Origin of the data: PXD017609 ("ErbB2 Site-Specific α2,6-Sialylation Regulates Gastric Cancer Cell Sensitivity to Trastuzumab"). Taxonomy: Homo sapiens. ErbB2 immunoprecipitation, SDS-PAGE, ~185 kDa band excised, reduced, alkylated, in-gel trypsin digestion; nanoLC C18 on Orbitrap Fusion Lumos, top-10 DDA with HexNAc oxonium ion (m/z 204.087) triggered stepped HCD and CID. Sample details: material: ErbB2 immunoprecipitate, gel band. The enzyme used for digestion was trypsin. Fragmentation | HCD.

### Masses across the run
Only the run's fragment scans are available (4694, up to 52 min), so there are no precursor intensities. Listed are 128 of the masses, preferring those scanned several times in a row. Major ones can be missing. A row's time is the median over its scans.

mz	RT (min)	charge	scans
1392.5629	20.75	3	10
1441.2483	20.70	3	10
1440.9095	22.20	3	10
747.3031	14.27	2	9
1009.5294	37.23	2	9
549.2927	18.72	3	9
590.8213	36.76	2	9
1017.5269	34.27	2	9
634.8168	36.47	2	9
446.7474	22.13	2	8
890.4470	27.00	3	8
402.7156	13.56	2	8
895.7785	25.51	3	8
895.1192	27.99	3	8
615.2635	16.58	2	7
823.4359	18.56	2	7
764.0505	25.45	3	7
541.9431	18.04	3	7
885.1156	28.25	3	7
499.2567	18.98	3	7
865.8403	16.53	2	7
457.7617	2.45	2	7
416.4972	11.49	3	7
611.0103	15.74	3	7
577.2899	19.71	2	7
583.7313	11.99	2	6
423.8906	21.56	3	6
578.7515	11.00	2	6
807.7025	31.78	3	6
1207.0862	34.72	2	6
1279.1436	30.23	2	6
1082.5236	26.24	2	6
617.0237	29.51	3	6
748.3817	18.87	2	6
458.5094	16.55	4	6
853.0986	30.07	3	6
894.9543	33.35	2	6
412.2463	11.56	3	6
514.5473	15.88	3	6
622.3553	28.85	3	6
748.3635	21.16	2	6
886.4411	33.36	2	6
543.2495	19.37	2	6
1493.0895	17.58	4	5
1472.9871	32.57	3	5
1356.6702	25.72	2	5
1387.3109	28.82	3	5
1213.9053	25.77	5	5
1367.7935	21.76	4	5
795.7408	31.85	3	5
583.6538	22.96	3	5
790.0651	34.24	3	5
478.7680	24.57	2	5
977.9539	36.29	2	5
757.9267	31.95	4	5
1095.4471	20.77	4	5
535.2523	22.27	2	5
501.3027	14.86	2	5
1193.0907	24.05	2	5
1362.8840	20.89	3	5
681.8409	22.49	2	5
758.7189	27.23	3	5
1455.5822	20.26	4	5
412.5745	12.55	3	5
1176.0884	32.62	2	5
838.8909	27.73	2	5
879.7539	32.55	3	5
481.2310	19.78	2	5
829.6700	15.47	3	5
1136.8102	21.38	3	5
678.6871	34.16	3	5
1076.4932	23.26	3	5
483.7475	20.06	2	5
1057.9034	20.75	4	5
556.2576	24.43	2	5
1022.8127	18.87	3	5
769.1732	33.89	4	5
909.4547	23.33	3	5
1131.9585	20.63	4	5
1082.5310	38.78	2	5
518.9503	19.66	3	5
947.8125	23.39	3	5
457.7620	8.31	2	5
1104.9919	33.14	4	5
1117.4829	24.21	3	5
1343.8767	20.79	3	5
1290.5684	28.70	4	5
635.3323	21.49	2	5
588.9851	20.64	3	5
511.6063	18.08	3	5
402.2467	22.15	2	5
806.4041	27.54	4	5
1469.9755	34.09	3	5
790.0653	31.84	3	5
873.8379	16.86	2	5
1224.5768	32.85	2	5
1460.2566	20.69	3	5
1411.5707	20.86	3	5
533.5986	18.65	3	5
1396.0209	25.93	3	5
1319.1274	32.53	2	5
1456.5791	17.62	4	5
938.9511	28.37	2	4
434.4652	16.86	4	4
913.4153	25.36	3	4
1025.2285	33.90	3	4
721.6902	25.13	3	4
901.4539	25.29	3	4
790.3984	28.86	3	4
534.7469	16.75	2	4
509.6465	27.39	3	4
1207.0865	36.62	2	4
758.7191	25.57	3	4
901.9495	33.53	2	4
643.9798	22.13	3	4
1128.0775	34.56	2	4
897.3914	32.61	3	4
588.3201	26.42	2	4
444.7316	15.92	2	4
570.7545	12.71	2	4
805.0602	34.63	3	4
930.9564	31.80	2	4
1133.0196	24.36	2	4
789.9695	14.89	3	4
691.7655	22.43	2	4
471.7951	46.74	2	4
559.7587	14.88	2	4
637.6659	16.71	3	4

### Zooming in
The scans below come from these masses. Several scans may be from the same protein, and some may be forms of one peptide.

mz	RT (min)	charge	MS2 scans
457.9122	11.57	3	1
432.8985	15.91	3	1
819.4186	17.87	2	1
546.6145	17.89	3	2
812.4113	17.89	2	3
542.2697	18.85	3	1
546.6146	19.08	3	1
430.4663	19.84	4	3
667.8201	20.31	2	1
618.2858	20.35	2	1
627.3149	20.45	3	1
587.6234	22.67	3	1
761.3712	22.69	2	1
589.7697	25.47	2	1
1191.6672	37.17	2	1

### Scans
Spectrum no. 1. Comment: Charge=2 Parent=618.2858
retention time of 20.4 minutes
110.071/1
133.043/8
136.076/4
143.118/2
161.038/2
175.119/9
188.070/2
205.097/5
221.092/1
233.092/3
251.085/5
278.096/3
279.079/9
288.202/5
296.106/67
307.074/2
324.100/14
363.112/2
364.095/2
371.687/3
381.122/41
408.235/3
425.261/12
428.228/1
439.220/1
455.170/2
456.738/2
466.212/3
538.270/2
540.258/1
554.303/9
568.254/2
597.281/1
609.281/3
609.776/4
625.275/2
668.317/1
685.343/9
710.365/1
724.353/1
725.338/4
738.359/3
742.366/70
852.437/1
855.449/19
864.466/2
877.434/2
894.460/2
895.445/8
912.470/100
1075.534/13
Identified fragments:
y1: 175.119
y2: 288.202
y3: 425.261
y4: 554.303
y5: 685.343
y6: 742.366
y6^2+: 371.687
y7: 855.449
y7^2+: 428.228
y8: 912.470
y8^2+: 456.738
y9: 1075.534
y9^2+: 538.270
b2: 324.100
b3: 381.122
y3-NH3: 408.235
y5-NH3: 668.317
y6-H2O: 724.353
y6-NH3: 725.338
y8-H2O: 894.460
y8-NH3: 895.445
b3-H2O: 363.112
a1: 133.043
a2: 296.106
prec-H2O^2+: 609.281
prec-NH3^2+: 609.776
internal YG: 221.092
internal GMEH: 455.170
immonium H: 110.071
immonium Y: 136.076
Putative peptide: C(cam)YGLGMEHLR (prob. 99%)

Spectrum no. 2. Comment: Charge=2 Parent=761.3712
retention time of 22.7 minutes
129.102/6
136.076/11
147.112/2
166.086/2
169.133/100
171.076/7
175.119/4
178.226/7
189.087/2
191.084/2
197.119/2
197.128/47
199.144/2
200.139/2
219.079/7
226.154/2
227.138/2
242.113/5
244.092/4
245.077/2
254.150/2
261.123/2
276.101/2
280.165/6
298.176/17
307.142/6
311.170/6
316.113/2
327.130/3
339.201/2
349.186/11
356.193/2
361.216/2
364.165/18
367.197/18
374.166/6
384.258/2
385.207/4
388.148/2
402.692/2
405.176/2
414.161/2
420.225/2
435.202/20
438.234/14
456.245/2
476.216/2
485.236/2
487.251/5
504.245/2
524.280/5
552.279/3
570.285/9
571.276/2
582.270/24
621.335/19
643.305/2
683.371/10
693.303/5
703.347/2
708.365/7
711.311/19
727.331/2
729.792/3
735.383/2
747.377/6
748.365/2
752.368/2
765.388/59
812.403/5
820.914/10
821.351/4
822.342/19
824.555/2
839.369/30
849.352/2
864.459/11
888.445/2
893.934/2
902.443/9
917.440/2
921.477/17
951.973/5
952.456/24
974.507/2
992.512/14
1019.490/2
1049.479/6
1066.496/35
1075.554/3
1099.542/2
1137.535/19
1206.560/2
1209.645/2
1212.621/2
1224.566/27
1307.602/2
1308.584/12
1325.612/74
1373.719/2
Identified fragments:
y1: 147.112
y2: 307.142
y3: 364.165
y4: 435.202
y5: 582.270
y6: 711.311
y7: 839.369
y8: 952.456
y9: 1066.496
y10: 1137.535
y11: 1224.566
y12: 1325.612
b2: 197.128
b3: 298.176
b4: 385.207
b5: 456.245
b6: 570.285
b7: 683.371
y1-H2O: 129.102
y6-H2O: 693.303
y7-NH3: 822.342
y9-NH3: 1049.479
y11-H2O: 1206.560
y12-H2O: 1307.602
y12-NH3: 1308.584
b3-H2O: 280.165
b4-H2O: 367.197
b5-H2O: 438.234
b6-H2O: 552.279
a2: 169.133
prec-H2O^2+: 752.368
internal TS-H2O: 171.076
internal TS: 189.087
internal NIQ: 356.193
internal TSAN: 374.166
internal QEF: 405.176
internal QEFA: 476.216
internal NIQE: 485.236
Putative peptide: (+26)-AVTSANIQEFAGC(cam)K (prob. 80%)

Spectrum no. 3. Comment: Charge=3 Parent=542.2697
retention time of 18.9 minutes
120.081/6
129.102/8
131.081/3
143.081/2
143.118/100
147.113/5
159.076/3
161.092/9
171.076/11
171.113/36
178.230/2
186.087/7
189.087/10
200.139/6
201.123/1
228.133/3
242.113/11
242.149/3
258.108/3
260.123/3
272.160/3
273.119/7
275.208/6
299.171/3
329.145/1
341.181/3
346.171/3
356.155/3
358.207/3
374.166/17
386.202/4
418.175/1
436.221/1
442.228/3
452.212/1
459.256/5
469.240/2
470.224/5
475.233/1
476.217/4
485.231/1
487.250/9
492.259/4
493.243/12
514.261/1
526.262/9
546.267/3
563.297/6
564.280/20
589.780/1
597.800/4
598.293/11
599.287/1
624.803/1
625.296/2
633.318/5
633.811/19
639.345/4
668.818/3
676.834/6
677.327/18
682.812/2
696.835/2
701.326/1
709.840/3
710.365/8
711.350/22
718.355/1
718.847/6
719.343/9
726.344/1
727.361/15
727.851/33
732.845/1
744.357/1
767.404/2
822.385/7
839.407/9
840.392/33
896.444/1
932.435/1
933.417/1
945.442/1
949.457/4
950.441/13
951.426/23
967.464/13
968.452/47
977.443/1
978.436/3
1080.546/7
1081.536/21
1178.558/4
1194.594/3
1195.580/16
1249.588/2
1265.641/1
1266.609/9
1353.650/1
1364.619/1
Identified fragments: no assignments
Putative peptide: no confident match

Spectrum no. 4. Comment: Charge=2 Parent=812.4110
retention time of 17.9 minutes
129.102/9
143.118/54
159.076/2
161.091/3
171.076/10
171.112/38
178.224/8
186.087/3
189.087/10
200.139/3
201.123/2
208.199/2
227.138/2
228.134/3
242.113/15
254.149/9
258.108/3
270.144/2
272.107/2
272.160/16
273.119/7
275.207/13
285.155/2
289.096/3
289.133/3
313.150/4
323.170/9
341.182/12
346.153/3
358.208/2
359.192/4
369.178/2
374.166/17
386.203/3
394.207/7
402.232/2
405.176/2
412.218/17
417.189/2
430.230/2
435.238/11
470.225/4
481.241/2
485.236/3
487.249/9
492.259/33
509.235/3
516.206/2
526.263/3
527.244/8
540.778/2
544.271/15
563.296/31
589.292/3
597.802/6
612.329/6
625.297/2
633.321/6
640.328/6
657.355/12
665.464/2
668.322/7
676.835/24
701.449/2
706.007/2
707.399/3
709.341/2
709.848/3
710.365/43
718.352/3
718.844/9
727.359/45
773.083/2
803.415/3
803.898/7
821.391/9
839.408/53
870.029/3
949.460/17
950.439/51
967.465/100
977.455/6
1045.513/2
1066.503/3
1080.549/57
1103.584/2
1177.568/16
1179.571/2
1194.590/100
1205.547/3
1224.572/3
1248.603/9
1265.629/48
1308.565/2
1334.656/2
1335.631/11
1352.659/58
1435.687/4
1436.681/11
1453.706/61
Identified fragments:
y2: 275.207
y3: 435.238
y4: 492.259
y5: 563.296
y6: 710.365
y7: 839.408
y8: 967.465
y9: 1080.549
y9^2+: 540.778
y10: 1194.590
y10^2+: 597.802
y11: 1265.629
y11^2+: 633.321
y12: 1352.659
y12^2+: 676.835
y13: 1453.706
y13^2+: 727.359
b2: 171.112
b3: 272.160
b4: 359.192
b5: 430.230
b6: 544.271
b7: 657.355
y1-H2O: 129.102
y7-H2O: 821.391
y8-H2O: 949.460
y8-NH3: 950.439
y10-NH3: 1177.568
y11-NH3: 1248.603
y12-H2O: 1334.656
y12-NH3: 1335.631
y12-NH3^2+: 668.322
y13-H2O: 1435.687
y13-NH3: 1436.681
y13-H2O^2+: 718.352
y13-NH3^2+: 718.844
b3-H2O: 254.149
b4-H2O: 341.182
b5-H2O: 412.218
b6-H2O: 526.263
b6-NH3: 527.244
b7-NH3: 640.328
a2: 143.118
a5: 402.232
prec-NH3^2+: 803.898
internal SA: 159.076
internal TS-CO: 161.091
internal TS-H2O: 171.076
internal AN: 186.087
internal TS: 189.087
internal NI-CO: 200.139
internal VT: 201.123
internal NI: 228.134
internal QE: 258.108
internal SAN: 273.119
internal AGC(cam): 289.096
internal C(cam)K: 289.133
internal GC(cam)K: 346.153
internal TSAN: 374.166
internal SANI: 386.203
internal QEF: 405.176
internal AGC(cam)K: 417.189
internal NIQE: 485.236
Putative peptide: AVTSANIQEFAGC(cam)KK (prob. 99%)

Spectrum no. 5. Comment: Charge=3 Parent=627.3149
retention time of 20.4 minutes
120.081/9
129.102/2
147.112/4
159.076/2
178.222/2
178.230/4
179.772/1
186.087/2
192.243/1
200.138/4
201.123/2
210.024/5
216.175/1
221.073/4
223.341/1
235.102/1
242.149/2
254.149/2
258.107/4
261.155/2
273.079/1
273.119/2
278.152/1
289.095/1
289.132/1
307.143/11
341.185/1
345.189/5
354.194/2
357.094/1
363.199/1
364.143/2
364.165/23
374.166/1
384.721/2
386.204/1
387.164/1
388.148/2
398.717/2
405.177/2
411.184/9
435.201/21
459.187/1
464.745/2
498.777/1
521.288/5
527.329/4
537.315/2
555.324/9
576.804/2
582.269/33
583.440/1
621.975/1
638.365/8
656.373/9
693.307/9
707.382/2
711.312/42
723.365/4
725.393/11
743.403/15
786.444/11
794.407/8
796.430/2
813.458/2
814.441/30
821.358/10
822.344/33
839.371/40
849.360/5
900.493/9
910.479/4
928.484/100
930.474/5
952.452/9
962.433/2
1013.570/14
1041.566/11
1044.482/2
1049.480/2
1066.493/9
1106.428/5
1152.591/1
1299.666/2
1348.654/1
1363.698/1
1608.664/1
Identified fragments:
y1: 147.112
y2: 307.143
y3: 364.165
y4: 435.201
y5: 582.269
y6: 711.312
y7: 839.371
y8: 952.452
y9: 1066.493
b5: 555.324
b6: 656.373
b7: 743.403
b8: 814.441
b9: 928.484
b9^2+: 464.745
b10: 1041.566
b10^2+: 521.288
b13^2+: 723.365
y1-H2O: 129.102
y2-H2O: 289.132
y6-H2O: 693.307
y7-H2O: 821.358
y7-NH3: 822.344
y7-H2O^2+: 411.184
y9-NH3: 1049.480
b5-H2O: 537.315
b6-H2O: 638.365
b7-H2O: 725.393
b7-H2O^2+: 363.199
b8-H2O: 796.430
b8-H2O^2+: 398.717
b9-H2O: 910.479
b11-NH3: 1152.591
b11-NH3^2+: 576.804
a2: 201.123
a5: 527.329
a8: 786.444
a9: 900.493
a10: 1013.570
internal SA: 159.076
internal AN: 186.087
internal IQ: 242.149
internal QE: 258.107
internal SAN: 273.119
internal AGC(cam): 289.095
internal TSAN: 374.166
internal SANI: 386.204
internal QEF-H2O: 387.164
internal QEF: 405.177
immonium F: 120.081
Putative peptide: EVRAVTSANIQEFAGC(cam)K (prob. 99%)

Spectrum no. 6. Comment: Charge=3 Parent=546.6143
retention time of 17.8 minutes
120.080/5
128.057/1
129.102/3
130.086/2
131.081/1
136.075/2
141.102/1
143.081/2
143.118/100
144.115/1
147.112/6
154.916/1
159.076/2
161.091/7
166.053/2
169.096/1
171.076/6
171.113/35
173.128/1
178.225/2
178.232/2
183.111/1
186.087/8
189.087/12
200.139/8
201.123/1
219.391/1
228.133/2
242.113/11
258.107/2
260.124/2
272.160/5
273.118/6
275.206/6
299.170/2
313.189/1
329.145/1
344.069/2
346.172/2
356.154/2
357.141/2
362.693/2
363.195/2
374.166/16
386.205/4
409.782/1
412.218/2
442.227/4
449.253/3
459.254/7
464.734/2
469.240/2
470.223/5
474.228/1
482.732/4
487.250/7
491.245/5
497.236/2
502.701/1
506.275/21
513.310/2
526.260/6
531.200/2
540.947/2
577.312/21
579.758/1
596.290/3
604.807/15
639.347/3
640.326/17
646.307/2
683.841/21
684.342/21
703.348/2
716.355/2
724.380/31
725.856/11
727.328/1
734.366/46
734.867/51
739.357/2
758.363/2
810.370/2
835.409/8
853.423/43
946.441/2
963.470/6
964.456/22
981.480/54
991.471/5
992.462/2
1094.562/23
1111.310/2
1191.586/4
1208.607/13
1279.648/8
Against scan 4, this peptide measures about 14.01 Da heavier. Recurring here: that scan's b2, b3 and y2. Shifted by that mass: that scan's y3 to 449.253, y4 to 506.275, y5 to 577.312, y6 to 724.380, y7 to 853.423.
Identified fragments:
y1: 147.112
y2: 275.206
y3: 449.253
y4: 506.275
y5: 577.312
y6: 724.380
y6^2+: 362.693
y7: 853.423
y8: 981.480
y8^2+: 491.245
y9: 1094.562
y10: 1208.607
y10^2+: 604.807
y11: 1279.648
y11^2+: 640.326
y12^2+: 683.841
y13^2+: 734.366
b2: 171.113
b3: 272.160
y1-H2O: 129.102
y1-NH3: 130.086
y7-H2O: 835.409
y8-H2O: 963.470
y8-NH3: 964.456
y8-NH3^2+: 482.732
y10-NH3: 1191.586
y10-NH3^2+: 596.290
y13-NH3^2+: 725.856
b5-H2O: 412.218
b6-H2O: 526.260
b7-H2O: 639.347
a2: 143.118
internal SA-CO: 131.081
internal SA: 159.076
internal TS-CO: 161.091
internal TS-H2O: 171.076
internal VT-CO: 173.128
internal VT-H2O: 183.111
internal AN: 186.087
internal TS: 189.087
internal NI-CO: 200.139
internal VT: 201.123
internal NI: 228.133
internal TSA-H2O: 242.113
internal QE: 258.107
internal TSA: 260.124
internal SAN: 273.118
internal ANI: 299.170
internal TSAN: 374.166
internal SANI: 386.205
immonium F: 120.080
y12^2+ isotope: 684.342
y13^2+ isotope: 734.867
Putative peptide: AVTSANIQEFAGC(pam)KK (prob. 90%)

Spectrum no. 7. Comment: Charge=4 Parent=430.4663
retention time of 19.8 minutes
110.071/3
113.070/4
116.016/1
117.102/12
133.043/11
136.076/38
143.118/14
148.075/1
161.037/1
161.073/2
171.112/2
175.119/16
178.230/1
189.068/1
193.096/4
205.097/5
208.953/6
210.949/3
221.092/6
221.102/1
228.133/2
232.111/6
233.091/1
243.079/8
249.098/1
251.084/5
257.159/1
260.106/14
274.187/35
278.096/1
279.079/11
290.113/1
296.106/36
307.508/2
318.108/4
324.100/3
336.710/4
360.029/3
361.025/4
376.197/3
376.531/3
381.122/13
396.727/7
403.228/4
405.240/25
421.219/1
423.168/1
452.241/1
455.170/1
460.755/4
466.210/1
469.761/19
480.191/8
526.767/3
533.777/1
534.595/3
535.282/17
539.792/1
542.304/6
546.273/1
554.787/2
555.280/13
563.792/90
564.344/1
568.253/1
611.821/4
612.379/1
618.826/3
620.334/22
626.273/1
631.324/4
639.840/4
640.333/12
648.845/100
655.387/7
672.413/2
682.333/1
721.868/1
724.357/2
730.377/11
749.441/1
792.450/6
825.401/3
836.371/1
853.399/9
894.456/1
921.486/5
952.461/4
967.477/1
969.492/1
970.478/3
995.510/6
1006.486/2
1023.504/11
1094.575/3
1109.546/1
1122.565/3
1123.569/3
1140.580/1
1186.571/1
Identified fragments:
y1: 175.119
y2: 274.187
y3: 403.228
y5: 672.413
y5^2+: 336.710
y6^2+: 405.240
y7^2+: 469.761
y8^2+: 535.282
y9^2+: 563.792
y9^3+: 376.197
y10^2+: 620.334
y11^2+: 648.845
y12^2+: 730.377
b2: 260.106
b3: 423.168
b4: 480.191
y2-NH3: 257.159
y4-NH3: 542.304
y5-NH3: 655.387
y6-NH3: 792.450
y6-NH3^2+: 396.727
y7-NH3: 921.486
y7-H2O^2+: 460.755
y8-NH3^2+: 526.767
y9-NH3: 1109.546
y9-H2O^2+: 554.787
y9-NH3^2+: 555.280
y10-NH3^2+: 611.821
y11-H2O^2+: 639.840
y11-NH3^2+: 640.333
y12-NH3^2+: 721.868
a2: 232.111
internal GL-CO: 143.118
internal GM-CO: 161.073
internal GL: 171.112
internal GM: 189.068
internal YG-CO: 193.096
internal YG: 221.092
internal GLG: 228.133
internal C(cam)Y-CO: 296.106
internal C(cam)Y: 324.100
internal C(cam)YG: 381.122
internal GMEH: 455.170
immonium H: 110.071
immonium C(cam): 133.043
immonium Y: 136.076
y9^3+ isotope: 376.531
Putative peptide: VC(cam)YGLGMEHLREVR (prob. 99%)

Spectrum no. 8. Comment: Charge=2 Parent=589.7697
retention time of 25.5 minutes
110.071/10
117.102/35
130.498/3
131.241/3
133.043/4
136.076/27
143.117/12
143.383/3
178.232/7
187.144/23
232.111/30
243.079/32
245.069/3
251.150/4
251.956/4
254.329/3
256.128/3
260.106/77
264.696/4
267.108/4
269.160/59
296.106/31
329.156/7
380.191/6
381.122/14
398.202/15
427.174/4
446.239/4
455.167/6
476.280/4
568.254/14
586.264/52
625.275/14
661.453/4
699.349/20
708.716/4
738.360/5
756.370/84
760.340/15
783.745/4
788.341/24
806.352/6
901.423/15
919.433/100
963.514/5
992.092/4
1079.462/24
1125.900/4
Identified fragments:
y2: 269.160
y3: 398.202
y5: 586.264
y6: 699.349
y7: 756.370
y8: 919.433
y9: 1079.462
b2: 260.106
y2-H2O: 251.150
y3-H2O: 380.191
y5-H2O: 568.254
y7-H2O: 738.360
y8-H2O: 901.423
a2: 232.111
internal EH: 267.108
internal C(cam)YG: 381.122
internal GMEH: 455.167
immonium H: 110.071
immonium C(cam): 133.043
immonium Y: 136.076
Putative peptide: VC(cam)YGLGMEHL (prob. 99%)

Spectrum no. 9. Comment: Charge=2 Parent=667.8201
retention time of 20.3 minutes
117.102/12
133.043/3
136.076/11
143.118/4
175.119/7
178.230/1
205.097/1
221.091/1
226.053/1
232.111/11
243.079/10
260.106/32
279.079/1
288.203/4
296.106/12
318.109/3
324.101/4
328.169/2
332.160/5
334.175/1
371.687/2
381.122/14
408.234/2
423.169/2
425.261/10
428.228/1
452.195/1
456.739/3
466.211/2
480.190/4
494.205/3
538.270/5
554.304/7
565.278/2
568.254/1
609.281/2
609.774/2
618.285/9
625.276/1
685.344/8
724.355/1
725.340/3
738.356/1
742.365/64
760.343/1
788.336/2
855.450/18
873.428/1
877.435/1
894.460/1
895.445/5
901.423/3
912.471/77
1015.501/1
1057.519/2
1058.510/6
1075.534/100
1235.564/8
Relative to scan 1, this peptide measures about 99.07 Da heavier. The peaks in common include scan 1's y6, y6^2+, y7, y7^2+, y8, y8^2+, y9 and y9^2+. Shifted by that mass: scan 1's b2 to 423.169 (b3 here), b3 to 480.190 (b4 here).
Identified fragments:
y1: 175.119
y2: 288.203
y3: 425.261
y4: 554.304
y5: 685.344
y6: 742.365
y6^2+: 371.687
y7: 855.450
y7^2+: 428.228
y8: 912.471
y8^2+: 456.739
y9: 1075.534
y9^2+: 538.270
y10: 1235.564
y10^2+: 618.285
b2: 260.106
b3: 423.169
b4: 480.190
y3-NH3: 408.234
y6-H2O: 724.355
y6-NH3: 725.340
y8-H2O: 894.460
y8-NH3: 895.445
y9-H2O: 1057.519
y9-NH3: 1058.510
y10-H2O^2+: 609.281
y10-NH3^2+: 609.774
a2: 232.111
a4: 452.195
internal YG: 221.091
internal C(cam)Y-CO: 296.106
internal GME: 318.109
internal C(cam)Y: 324.101
internal YGL: 334.175
internal C(cam)YG: 381.122
internal C(cam)YGL: 494.205
immonium C(cam): 133.043
immonium Y: 136.076
Putative peptide: VC(cam)YGLGMEHLR (prob. 99%)

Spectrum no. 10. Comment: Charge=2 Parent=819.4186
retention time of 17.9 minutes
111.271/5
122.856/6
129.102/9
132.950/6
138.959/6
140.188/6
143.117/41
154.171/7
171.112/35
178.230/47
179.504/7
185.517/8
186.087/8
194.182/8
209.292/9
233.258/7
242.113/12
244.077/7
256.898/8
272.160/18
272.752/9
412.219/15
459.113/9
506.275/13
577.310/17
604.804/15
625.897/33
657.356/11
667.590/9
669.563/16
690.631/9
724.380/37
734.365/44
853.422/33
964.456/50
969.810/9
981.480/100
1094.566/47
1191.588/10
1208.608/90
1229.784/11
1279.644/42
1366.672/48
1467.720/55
Relative to scan 4, this peptide measures about 14.02 Da heavier. The peaks in common include scan 4's b2, b3 and b7. Moved by the same mass: scan 4's y4 to 506.275, y5 to 577.310, y6 to 724.380, y7 to 853.422, y8 to 981.480.
Identified fragments:
y4: 506.275
y5: 577.310
y6: 724.380
y7: 853.422
y8: 981.480
y9: 1094.566
y10: 1208.608
y10^2+: 604.804
y11: 1279.644
y12: 1366.672
y13: 1467.720
y13^2+: 734.365
b2: 171.112
b3: 272.160
b7: 657.356
y1-H2O: 129.102
y8-NH3: 964.456
y10-NH3: 1191.588
b5-H2O: 412.219
a2: 143.117
internal AN: 186.087
Putative peptide: AVTSANIQEFAGC(cam)K(me)K (prob. 55%); alternatively AVTSANIQEFAGC(cam)KK(me) (prob. 35%)

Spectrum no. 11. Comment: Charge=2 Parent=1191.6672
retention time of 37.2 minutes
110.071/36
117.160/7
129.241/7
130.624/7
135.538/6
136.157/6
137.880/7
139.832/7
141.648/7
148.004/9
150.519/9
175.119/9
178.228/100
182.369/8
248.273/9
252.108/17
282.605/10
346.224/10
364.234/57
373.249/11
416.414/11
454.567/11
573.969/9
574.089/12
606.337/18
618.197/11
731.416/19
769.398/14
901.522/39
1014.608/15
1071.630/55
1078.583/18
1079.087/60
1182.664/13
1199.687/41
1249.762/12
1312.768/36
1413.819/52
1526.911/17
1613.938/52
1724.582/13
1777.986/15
Identified fragments:
y1: 175.119
y6: 731.416
y8: 901.522
y9: 1014.608
y10: 1071.630
y11: 1199.687
y12: 1312.768
y13: 1413.819
y14: 1526.911
y15: 1613.938
y20^2+: 1078.583
b3: 364.234
b6: 606.337
b7: 769.398
b3-H2O: 346.224
prec-H2O^2+: 1182.664
internal HN: 252.108
immonium H: 110.071
Putative peptide: ILHNGAYSLTLQGLGISWLGLR (prob. 99%)

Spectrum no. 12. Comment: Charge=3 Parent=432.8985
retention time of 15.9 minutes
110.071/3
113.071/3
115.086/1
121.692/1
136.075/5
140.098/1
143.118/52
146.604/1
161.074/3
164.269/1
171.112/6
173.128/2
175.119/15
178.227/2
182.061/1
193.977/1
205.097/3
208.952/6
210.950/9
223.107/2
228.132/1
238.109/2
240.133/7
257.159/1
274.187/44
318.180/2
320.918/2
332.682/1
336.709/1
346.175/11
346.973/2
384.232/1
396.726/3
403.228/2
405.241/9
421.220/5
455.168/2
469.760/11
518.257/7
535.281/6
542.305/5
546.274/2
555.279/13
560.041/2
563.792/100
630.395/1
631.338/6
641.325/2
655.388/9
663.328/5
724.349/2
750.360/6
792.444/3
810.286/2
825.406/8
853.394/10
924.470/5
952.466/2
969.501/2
Relative to scan 7, this peptide measures about 422.16 Da lighter. The peaks in common include scan 7's y1, y2, y3, y5^2+, y6^2+, y7^2+, y8^2+ and y9^2+.
Identified fragments:
y1: 175.119
y2: 274.187
y3: 403.228
y5^2+: 336.709
y6^2+: 405.241
y7^2+: 469.760
y8^2+: 535.281
y9^2+: 563.792
b2: 171.112
b3: 228.132
y2-NH3: 257.159
y4-NH3: 542.305
y5-NH3: 655.388
y6-NH3: 792.444
y6-NH3^2+: 396.726
y9-NH3^2+: 555.279
a2: 143.118
internal GMEH: 455.168
immonium H: 110.071
Putative peptide: GLGMEHLREVR (prob. 99%)

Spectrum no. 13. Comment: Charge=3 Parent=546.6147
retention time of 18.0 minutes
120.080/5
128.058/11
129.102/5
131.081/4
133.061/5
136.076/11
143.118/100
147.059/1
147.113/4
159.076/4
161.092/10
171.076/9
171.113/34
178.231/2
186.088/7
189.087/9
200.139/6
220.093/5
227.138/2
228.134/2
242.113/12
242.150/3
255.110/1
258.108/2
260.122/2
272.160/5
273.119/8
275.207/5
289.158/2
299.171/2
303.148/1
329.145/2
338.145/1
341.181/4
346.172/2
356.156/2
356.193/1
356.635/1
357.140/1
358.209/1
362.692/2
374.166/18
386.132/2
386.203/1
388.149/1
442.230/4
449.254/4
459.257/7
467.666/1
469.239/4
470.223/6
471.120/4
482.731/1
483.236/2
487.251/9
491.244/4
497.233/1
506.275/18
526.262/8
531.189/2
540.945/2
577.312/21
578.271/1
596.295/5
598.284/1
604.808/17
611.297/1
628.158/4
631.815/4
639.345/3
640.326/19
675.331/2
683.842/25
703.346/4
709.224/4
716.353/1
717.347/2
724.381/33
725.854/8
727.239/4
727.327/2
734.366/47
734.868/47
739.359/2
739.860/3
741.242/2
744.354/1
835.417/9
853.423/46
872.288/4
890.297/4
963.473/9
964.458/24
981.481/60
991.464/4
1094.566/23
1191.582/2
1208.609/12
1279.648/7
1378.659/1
The same precursor as scan 6 and at about the same time. The peaks in common include scan 6's y8^2+, y9, y10, y10^2+, y11, y11^2+, y12^2+ and y13^2+.
Identified fragments:
y1: 147.113
y2: 275.207
y3: 449.254
y4: 506.275
y5: 577.312
y5^2+: 289.158
y6: 724.381
y6^2+: 362.692
y7: 853.423
y8: 981.481
y8^2+: 491.244
y9: 1094.566
y10: 1208.609
y10^2+: 604.808
y11: 1279.648
y11^2+: 640.326
y12^2+: 683.842
y13^2+: 734.366
b2: 171.113
b3: 272.160
y1-H2O: 129.102
y7-H2O: 835.417
y8-H2O: 963.473
y8-NH3: 964.458
y8-NH3^2+: 482.731
y10-NH3: 1191.582
y10-NH3^2+: 596.295
y11-NH3^2+: 631.815
y12-NH3^2+: 675.331
y13-NH3^2+: 725.854
b4-H2O: 341.181
b6-H2O: 526.262
b7-H2O: 639.345
a2: 143.118
prec-NH3^3+: 540.945
internal SA-CO: 131.081
internal SA: 159.076
internal TS-CO: 161.092
internal TS-H2O: 171.076
internal AN: 186.088
internal TS: 189.087
internal NI-CO: 200.139
internal NI: 228.134
internal TSA-H2O: 242.113
internal IQ: 242.150
internal SAN-H2O: 255.110
internal QE: 258.108
internal TSA: 260.122
internal SAN: 273.119
internal ANI: 299.171
internal C(pam)K: 303.148
internal NIQ: 356.193
internal TSAN: 374.166
internal SANI: 386.203
immonium F: 120.080
y13^2+ isotope: 734.868
Putative peptide: AVTSANIQEFAGC(pam)KK (prob. 90%)

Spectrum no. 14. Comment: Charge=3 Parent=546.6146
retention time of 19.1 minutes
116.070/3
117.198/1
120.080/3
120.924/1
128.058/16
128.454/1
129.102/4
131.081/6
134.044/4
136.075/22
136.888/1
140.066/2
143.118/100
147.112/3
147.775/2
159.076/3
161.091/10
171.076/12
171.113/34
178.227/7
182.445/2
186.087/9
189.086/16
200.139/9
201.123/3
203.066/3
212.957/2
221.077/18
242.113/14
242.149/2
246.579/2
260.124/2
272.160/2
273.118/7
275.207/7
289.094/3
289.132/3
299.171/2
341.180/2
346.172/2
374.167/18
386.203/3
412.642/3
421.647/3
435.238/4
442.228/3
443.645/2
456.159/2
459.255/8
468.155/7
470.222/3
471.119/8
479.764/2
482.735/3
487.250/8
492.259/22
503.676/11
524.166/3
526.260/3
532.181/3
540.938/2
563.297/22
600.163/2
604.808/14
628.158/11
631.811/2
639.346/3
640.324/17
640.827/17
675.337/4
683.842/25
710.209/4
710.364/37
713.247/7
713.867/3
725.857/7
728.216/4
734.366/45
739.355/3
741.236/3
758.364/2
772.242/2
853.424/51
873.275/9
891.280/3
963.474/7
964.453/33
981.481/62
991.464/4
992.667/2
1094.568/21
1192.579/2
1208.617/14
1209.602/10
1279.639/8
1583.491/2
Against scan 4, the neutral mass is about 14.01 Da heavier. The peaks in common include that scan's b2, b3, y2, y3, y4, y5 and y6. Moved by the same mass, divided by the ion's charge: that scan's y7 to 853.424, y8 to 981.481, y9 to 1094.568, y10 to 1208.617, y10^2+ to 604.808.
Identified fragments:
y1: 147.112
y2: 275.207
y3: 435.238
y4: 492.259
y5: 563.297
y6: 710.364
y7: 853.424
y8: 981.481
y9: 1094.568
y10: 1208.617
y10^2+: 604.808
y11: 1279.639
y11^2+: 640.324
y12^2+: 683.842
y13^2+: 734.366
b2: 171.113
b3: 272.160
y1-H2O: 129.102
y8-H2O: 963.474
y8-NH3: 964.453
y8-NH3^2+: 482.735
y11-NH3^2+: 631.811
y13-NH3^2+: 725.857
b4-H2O: 341.180
b6-H2O: 526.260
b7-H2O: 639.346
a2: 143.118
prec-NH3^3+: 540.938
internal SA-CO: 131.081
internal SA: 159.076
internal TS-CO: 161.091
internal TS-H2O: 171.076
internal AN: 186.087
internal TS: 189.086
internal VT: 201.123
internal TSA-H2O: 242.113
internal IQ: 242.149
internal TSA: 260.124
internal SAN: 273.118
internal AGC(cam): 289.094
internal C(cam)K: 289.132
internal ANI: 299.171
internal TSAN: 374.167
internal SANI: 386.203
immonium F: 120.080
y11^2+ isotope: 640.827
Putative peptide: AVTSANIQE(me)FAGC(cam)KK (prob. 90%)

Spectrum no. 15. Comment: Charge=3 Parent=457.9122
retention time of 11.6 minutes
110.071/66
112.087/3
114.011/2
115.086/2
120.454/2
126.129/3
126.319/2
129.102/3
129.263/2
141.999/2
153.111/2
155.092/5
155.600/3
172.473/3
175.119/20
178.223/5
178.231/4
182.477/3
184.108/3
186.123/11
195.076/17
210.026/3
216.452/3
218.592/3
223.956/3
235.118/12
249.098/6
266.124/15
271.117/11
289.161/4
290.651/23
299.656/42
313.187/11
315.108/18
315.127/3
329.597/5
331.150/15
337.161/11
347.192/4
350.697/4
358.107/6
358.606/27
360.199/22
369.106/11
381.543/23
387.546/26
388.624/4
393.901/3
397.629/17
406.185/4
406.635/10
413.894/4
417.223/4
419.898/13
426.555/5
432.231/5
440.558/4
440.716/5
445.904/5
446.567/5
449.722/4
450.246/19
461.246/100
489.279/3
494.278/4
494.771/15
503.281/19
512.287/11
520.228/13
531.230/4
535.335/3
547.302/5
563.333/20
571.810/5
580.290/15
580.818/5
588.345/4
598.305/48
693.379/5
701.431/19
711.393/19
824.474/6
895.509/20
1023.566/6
Identified fragments:
y1: 175.119
y2: 289.161
y3: 360.199
y4: 461.246
y5: 598.305
y5^2+: 299.656
y6: 711.393
y7: 824.474
y8: 895.509
y9: 1023.566
y9^2+: 512.287
y10^2+: 580.818
y10^3+: 387.546
y11^3+: 419.898
y5-H2O: 580.290
y5-H2O^2+: 290.651
y6-H2O: 693.379
y6-H2O^2+: 347.192
y9-H2O^2+: 503.281
y10-H2O^2+: 571.810
b2-NH3: 195.076
b3-H2O: 331.150
b5-NH3: 531.230
a2: 184.108
internal PH: 235.118
internal HQ: 266.124
internal QAL: 313.187
internal HQA: 337.161
internal HQAL: 450.246
internal PHQAL: 547.302
immonium H: 110.071
immonium R-NH3: 112.087
Putative peptide: NPHQALLHTANR (prob. 99%)

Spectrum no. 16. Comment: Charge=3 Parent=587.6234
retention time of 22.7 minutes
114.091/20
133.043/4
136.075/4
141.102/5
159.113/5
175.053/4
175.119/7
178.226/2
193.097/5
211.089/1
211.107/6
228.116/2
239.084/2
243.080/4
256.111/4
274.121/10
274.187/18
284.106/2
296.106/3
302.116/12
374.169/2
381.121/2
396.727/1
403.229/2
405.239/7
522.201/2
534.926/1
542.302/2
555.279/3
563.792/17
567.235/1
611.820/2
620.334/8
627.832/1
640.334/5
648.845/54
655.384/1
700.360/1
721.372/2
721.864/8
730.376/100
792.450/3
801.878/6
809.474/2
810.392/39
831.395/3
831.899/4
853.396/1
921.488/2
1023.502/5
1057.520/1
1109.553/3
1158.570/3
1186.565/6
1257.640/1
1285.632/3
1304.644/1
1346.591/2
Compared with scan 7, this peptide measures about 42.01 Da heavier. Recurring here: that scan's y1, y2, y3, y6^2+, y9^2+, y10^2+, y11^2+ and y12^2+. Shifted by that mass: that scan's b2 to 302.116, b4 to 522.201.
Identified fragments:
y1: 175.119
y2: 274.187
y3: 403.229
y6: 809.474
y6^2+: 405.239
y9^2+: 563.792
y10^2+: 620.334
y11^2+: 648.845
y12^2+: 730.376
y13^2+: 810.392
b2: 302.116
b4: 522.201
y4-NH3: 542.302
y5-NH3: 655.384
y6-NH3: 792.450
y6-NH3^2+: 396.727
y7-NH3: 921.488
y9-NH3: 1109.553
y9-NH3^2+: 555.279
y10-NH3^2+: 611.820
y11-NH3^2+: 640.334
y12-H2O^2+: 721.372
y12-NH3^2+: 721.864
y13-NH3^2+: 801.878
b2-H2O: 284.106
a1: 114.091
a2: 274.121
internal C(cam)YG: 381.121
immonium C(cam): 133.043
immonium Y: 136.075
Putative peptide: (ac)-VC(cam)YGLGMEHLREVR (prob. 90%)

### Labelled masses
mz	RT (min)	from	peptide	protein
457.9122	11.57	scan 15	NPHQALLHTANR	ERBB2
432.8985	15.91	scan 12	GLGMEHLREVR	ERBB2
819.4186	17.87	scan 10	AVTSANIQEFAGC(cam)K(me)K (site uncertain)	ERBB2
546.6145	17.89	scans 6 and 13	AVTSANIQEFAGC(pam)KK	ERBB2
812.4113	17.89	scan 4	AVTSANIQEFAGC(cam)KK	ERBB2
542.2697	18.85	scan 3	unassigned	-
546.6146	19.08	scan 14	AVTSANIQE(me)FAGC(cam)KK	ERBB2
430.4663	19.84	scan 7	VC(cam)YGLGMEHLREVR	ERBB2
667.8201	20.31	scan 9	VC(cam)YGLGMEHLR	ERBB2
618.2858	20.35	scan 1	C(cam)YGLGMEHLR	ERBB2
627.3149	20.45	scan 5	EVRAVTSANIQEFAGC(cam)K	ERBB2
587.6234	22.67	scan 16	(ac)-VC(cam)YGLGMEHLREVR	ERBB2
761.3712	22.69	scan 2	(+26)-AVTSANIQEFAGC(cam)K (uncertain)	ERBB2, if the peptide is right
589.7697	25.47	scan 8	VC(cam)YGLGMEHL	ERBB2
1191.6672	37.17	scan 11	ILHNGAYSLTLQGLGISWLGLR	ERBB2

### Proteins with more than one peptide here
- Scans 1, 4, 5, 6, 7, 8, 9, 10, 11, 12, 13, 14, 15 and 16: 9 peptides of Receptor tyrosine-protein kinase erbB-2 (ERBB2, P04626). These scans cover residues 341-369, 435-456 and 488-499 of its 1255 residues. Scan 2 may belong here too.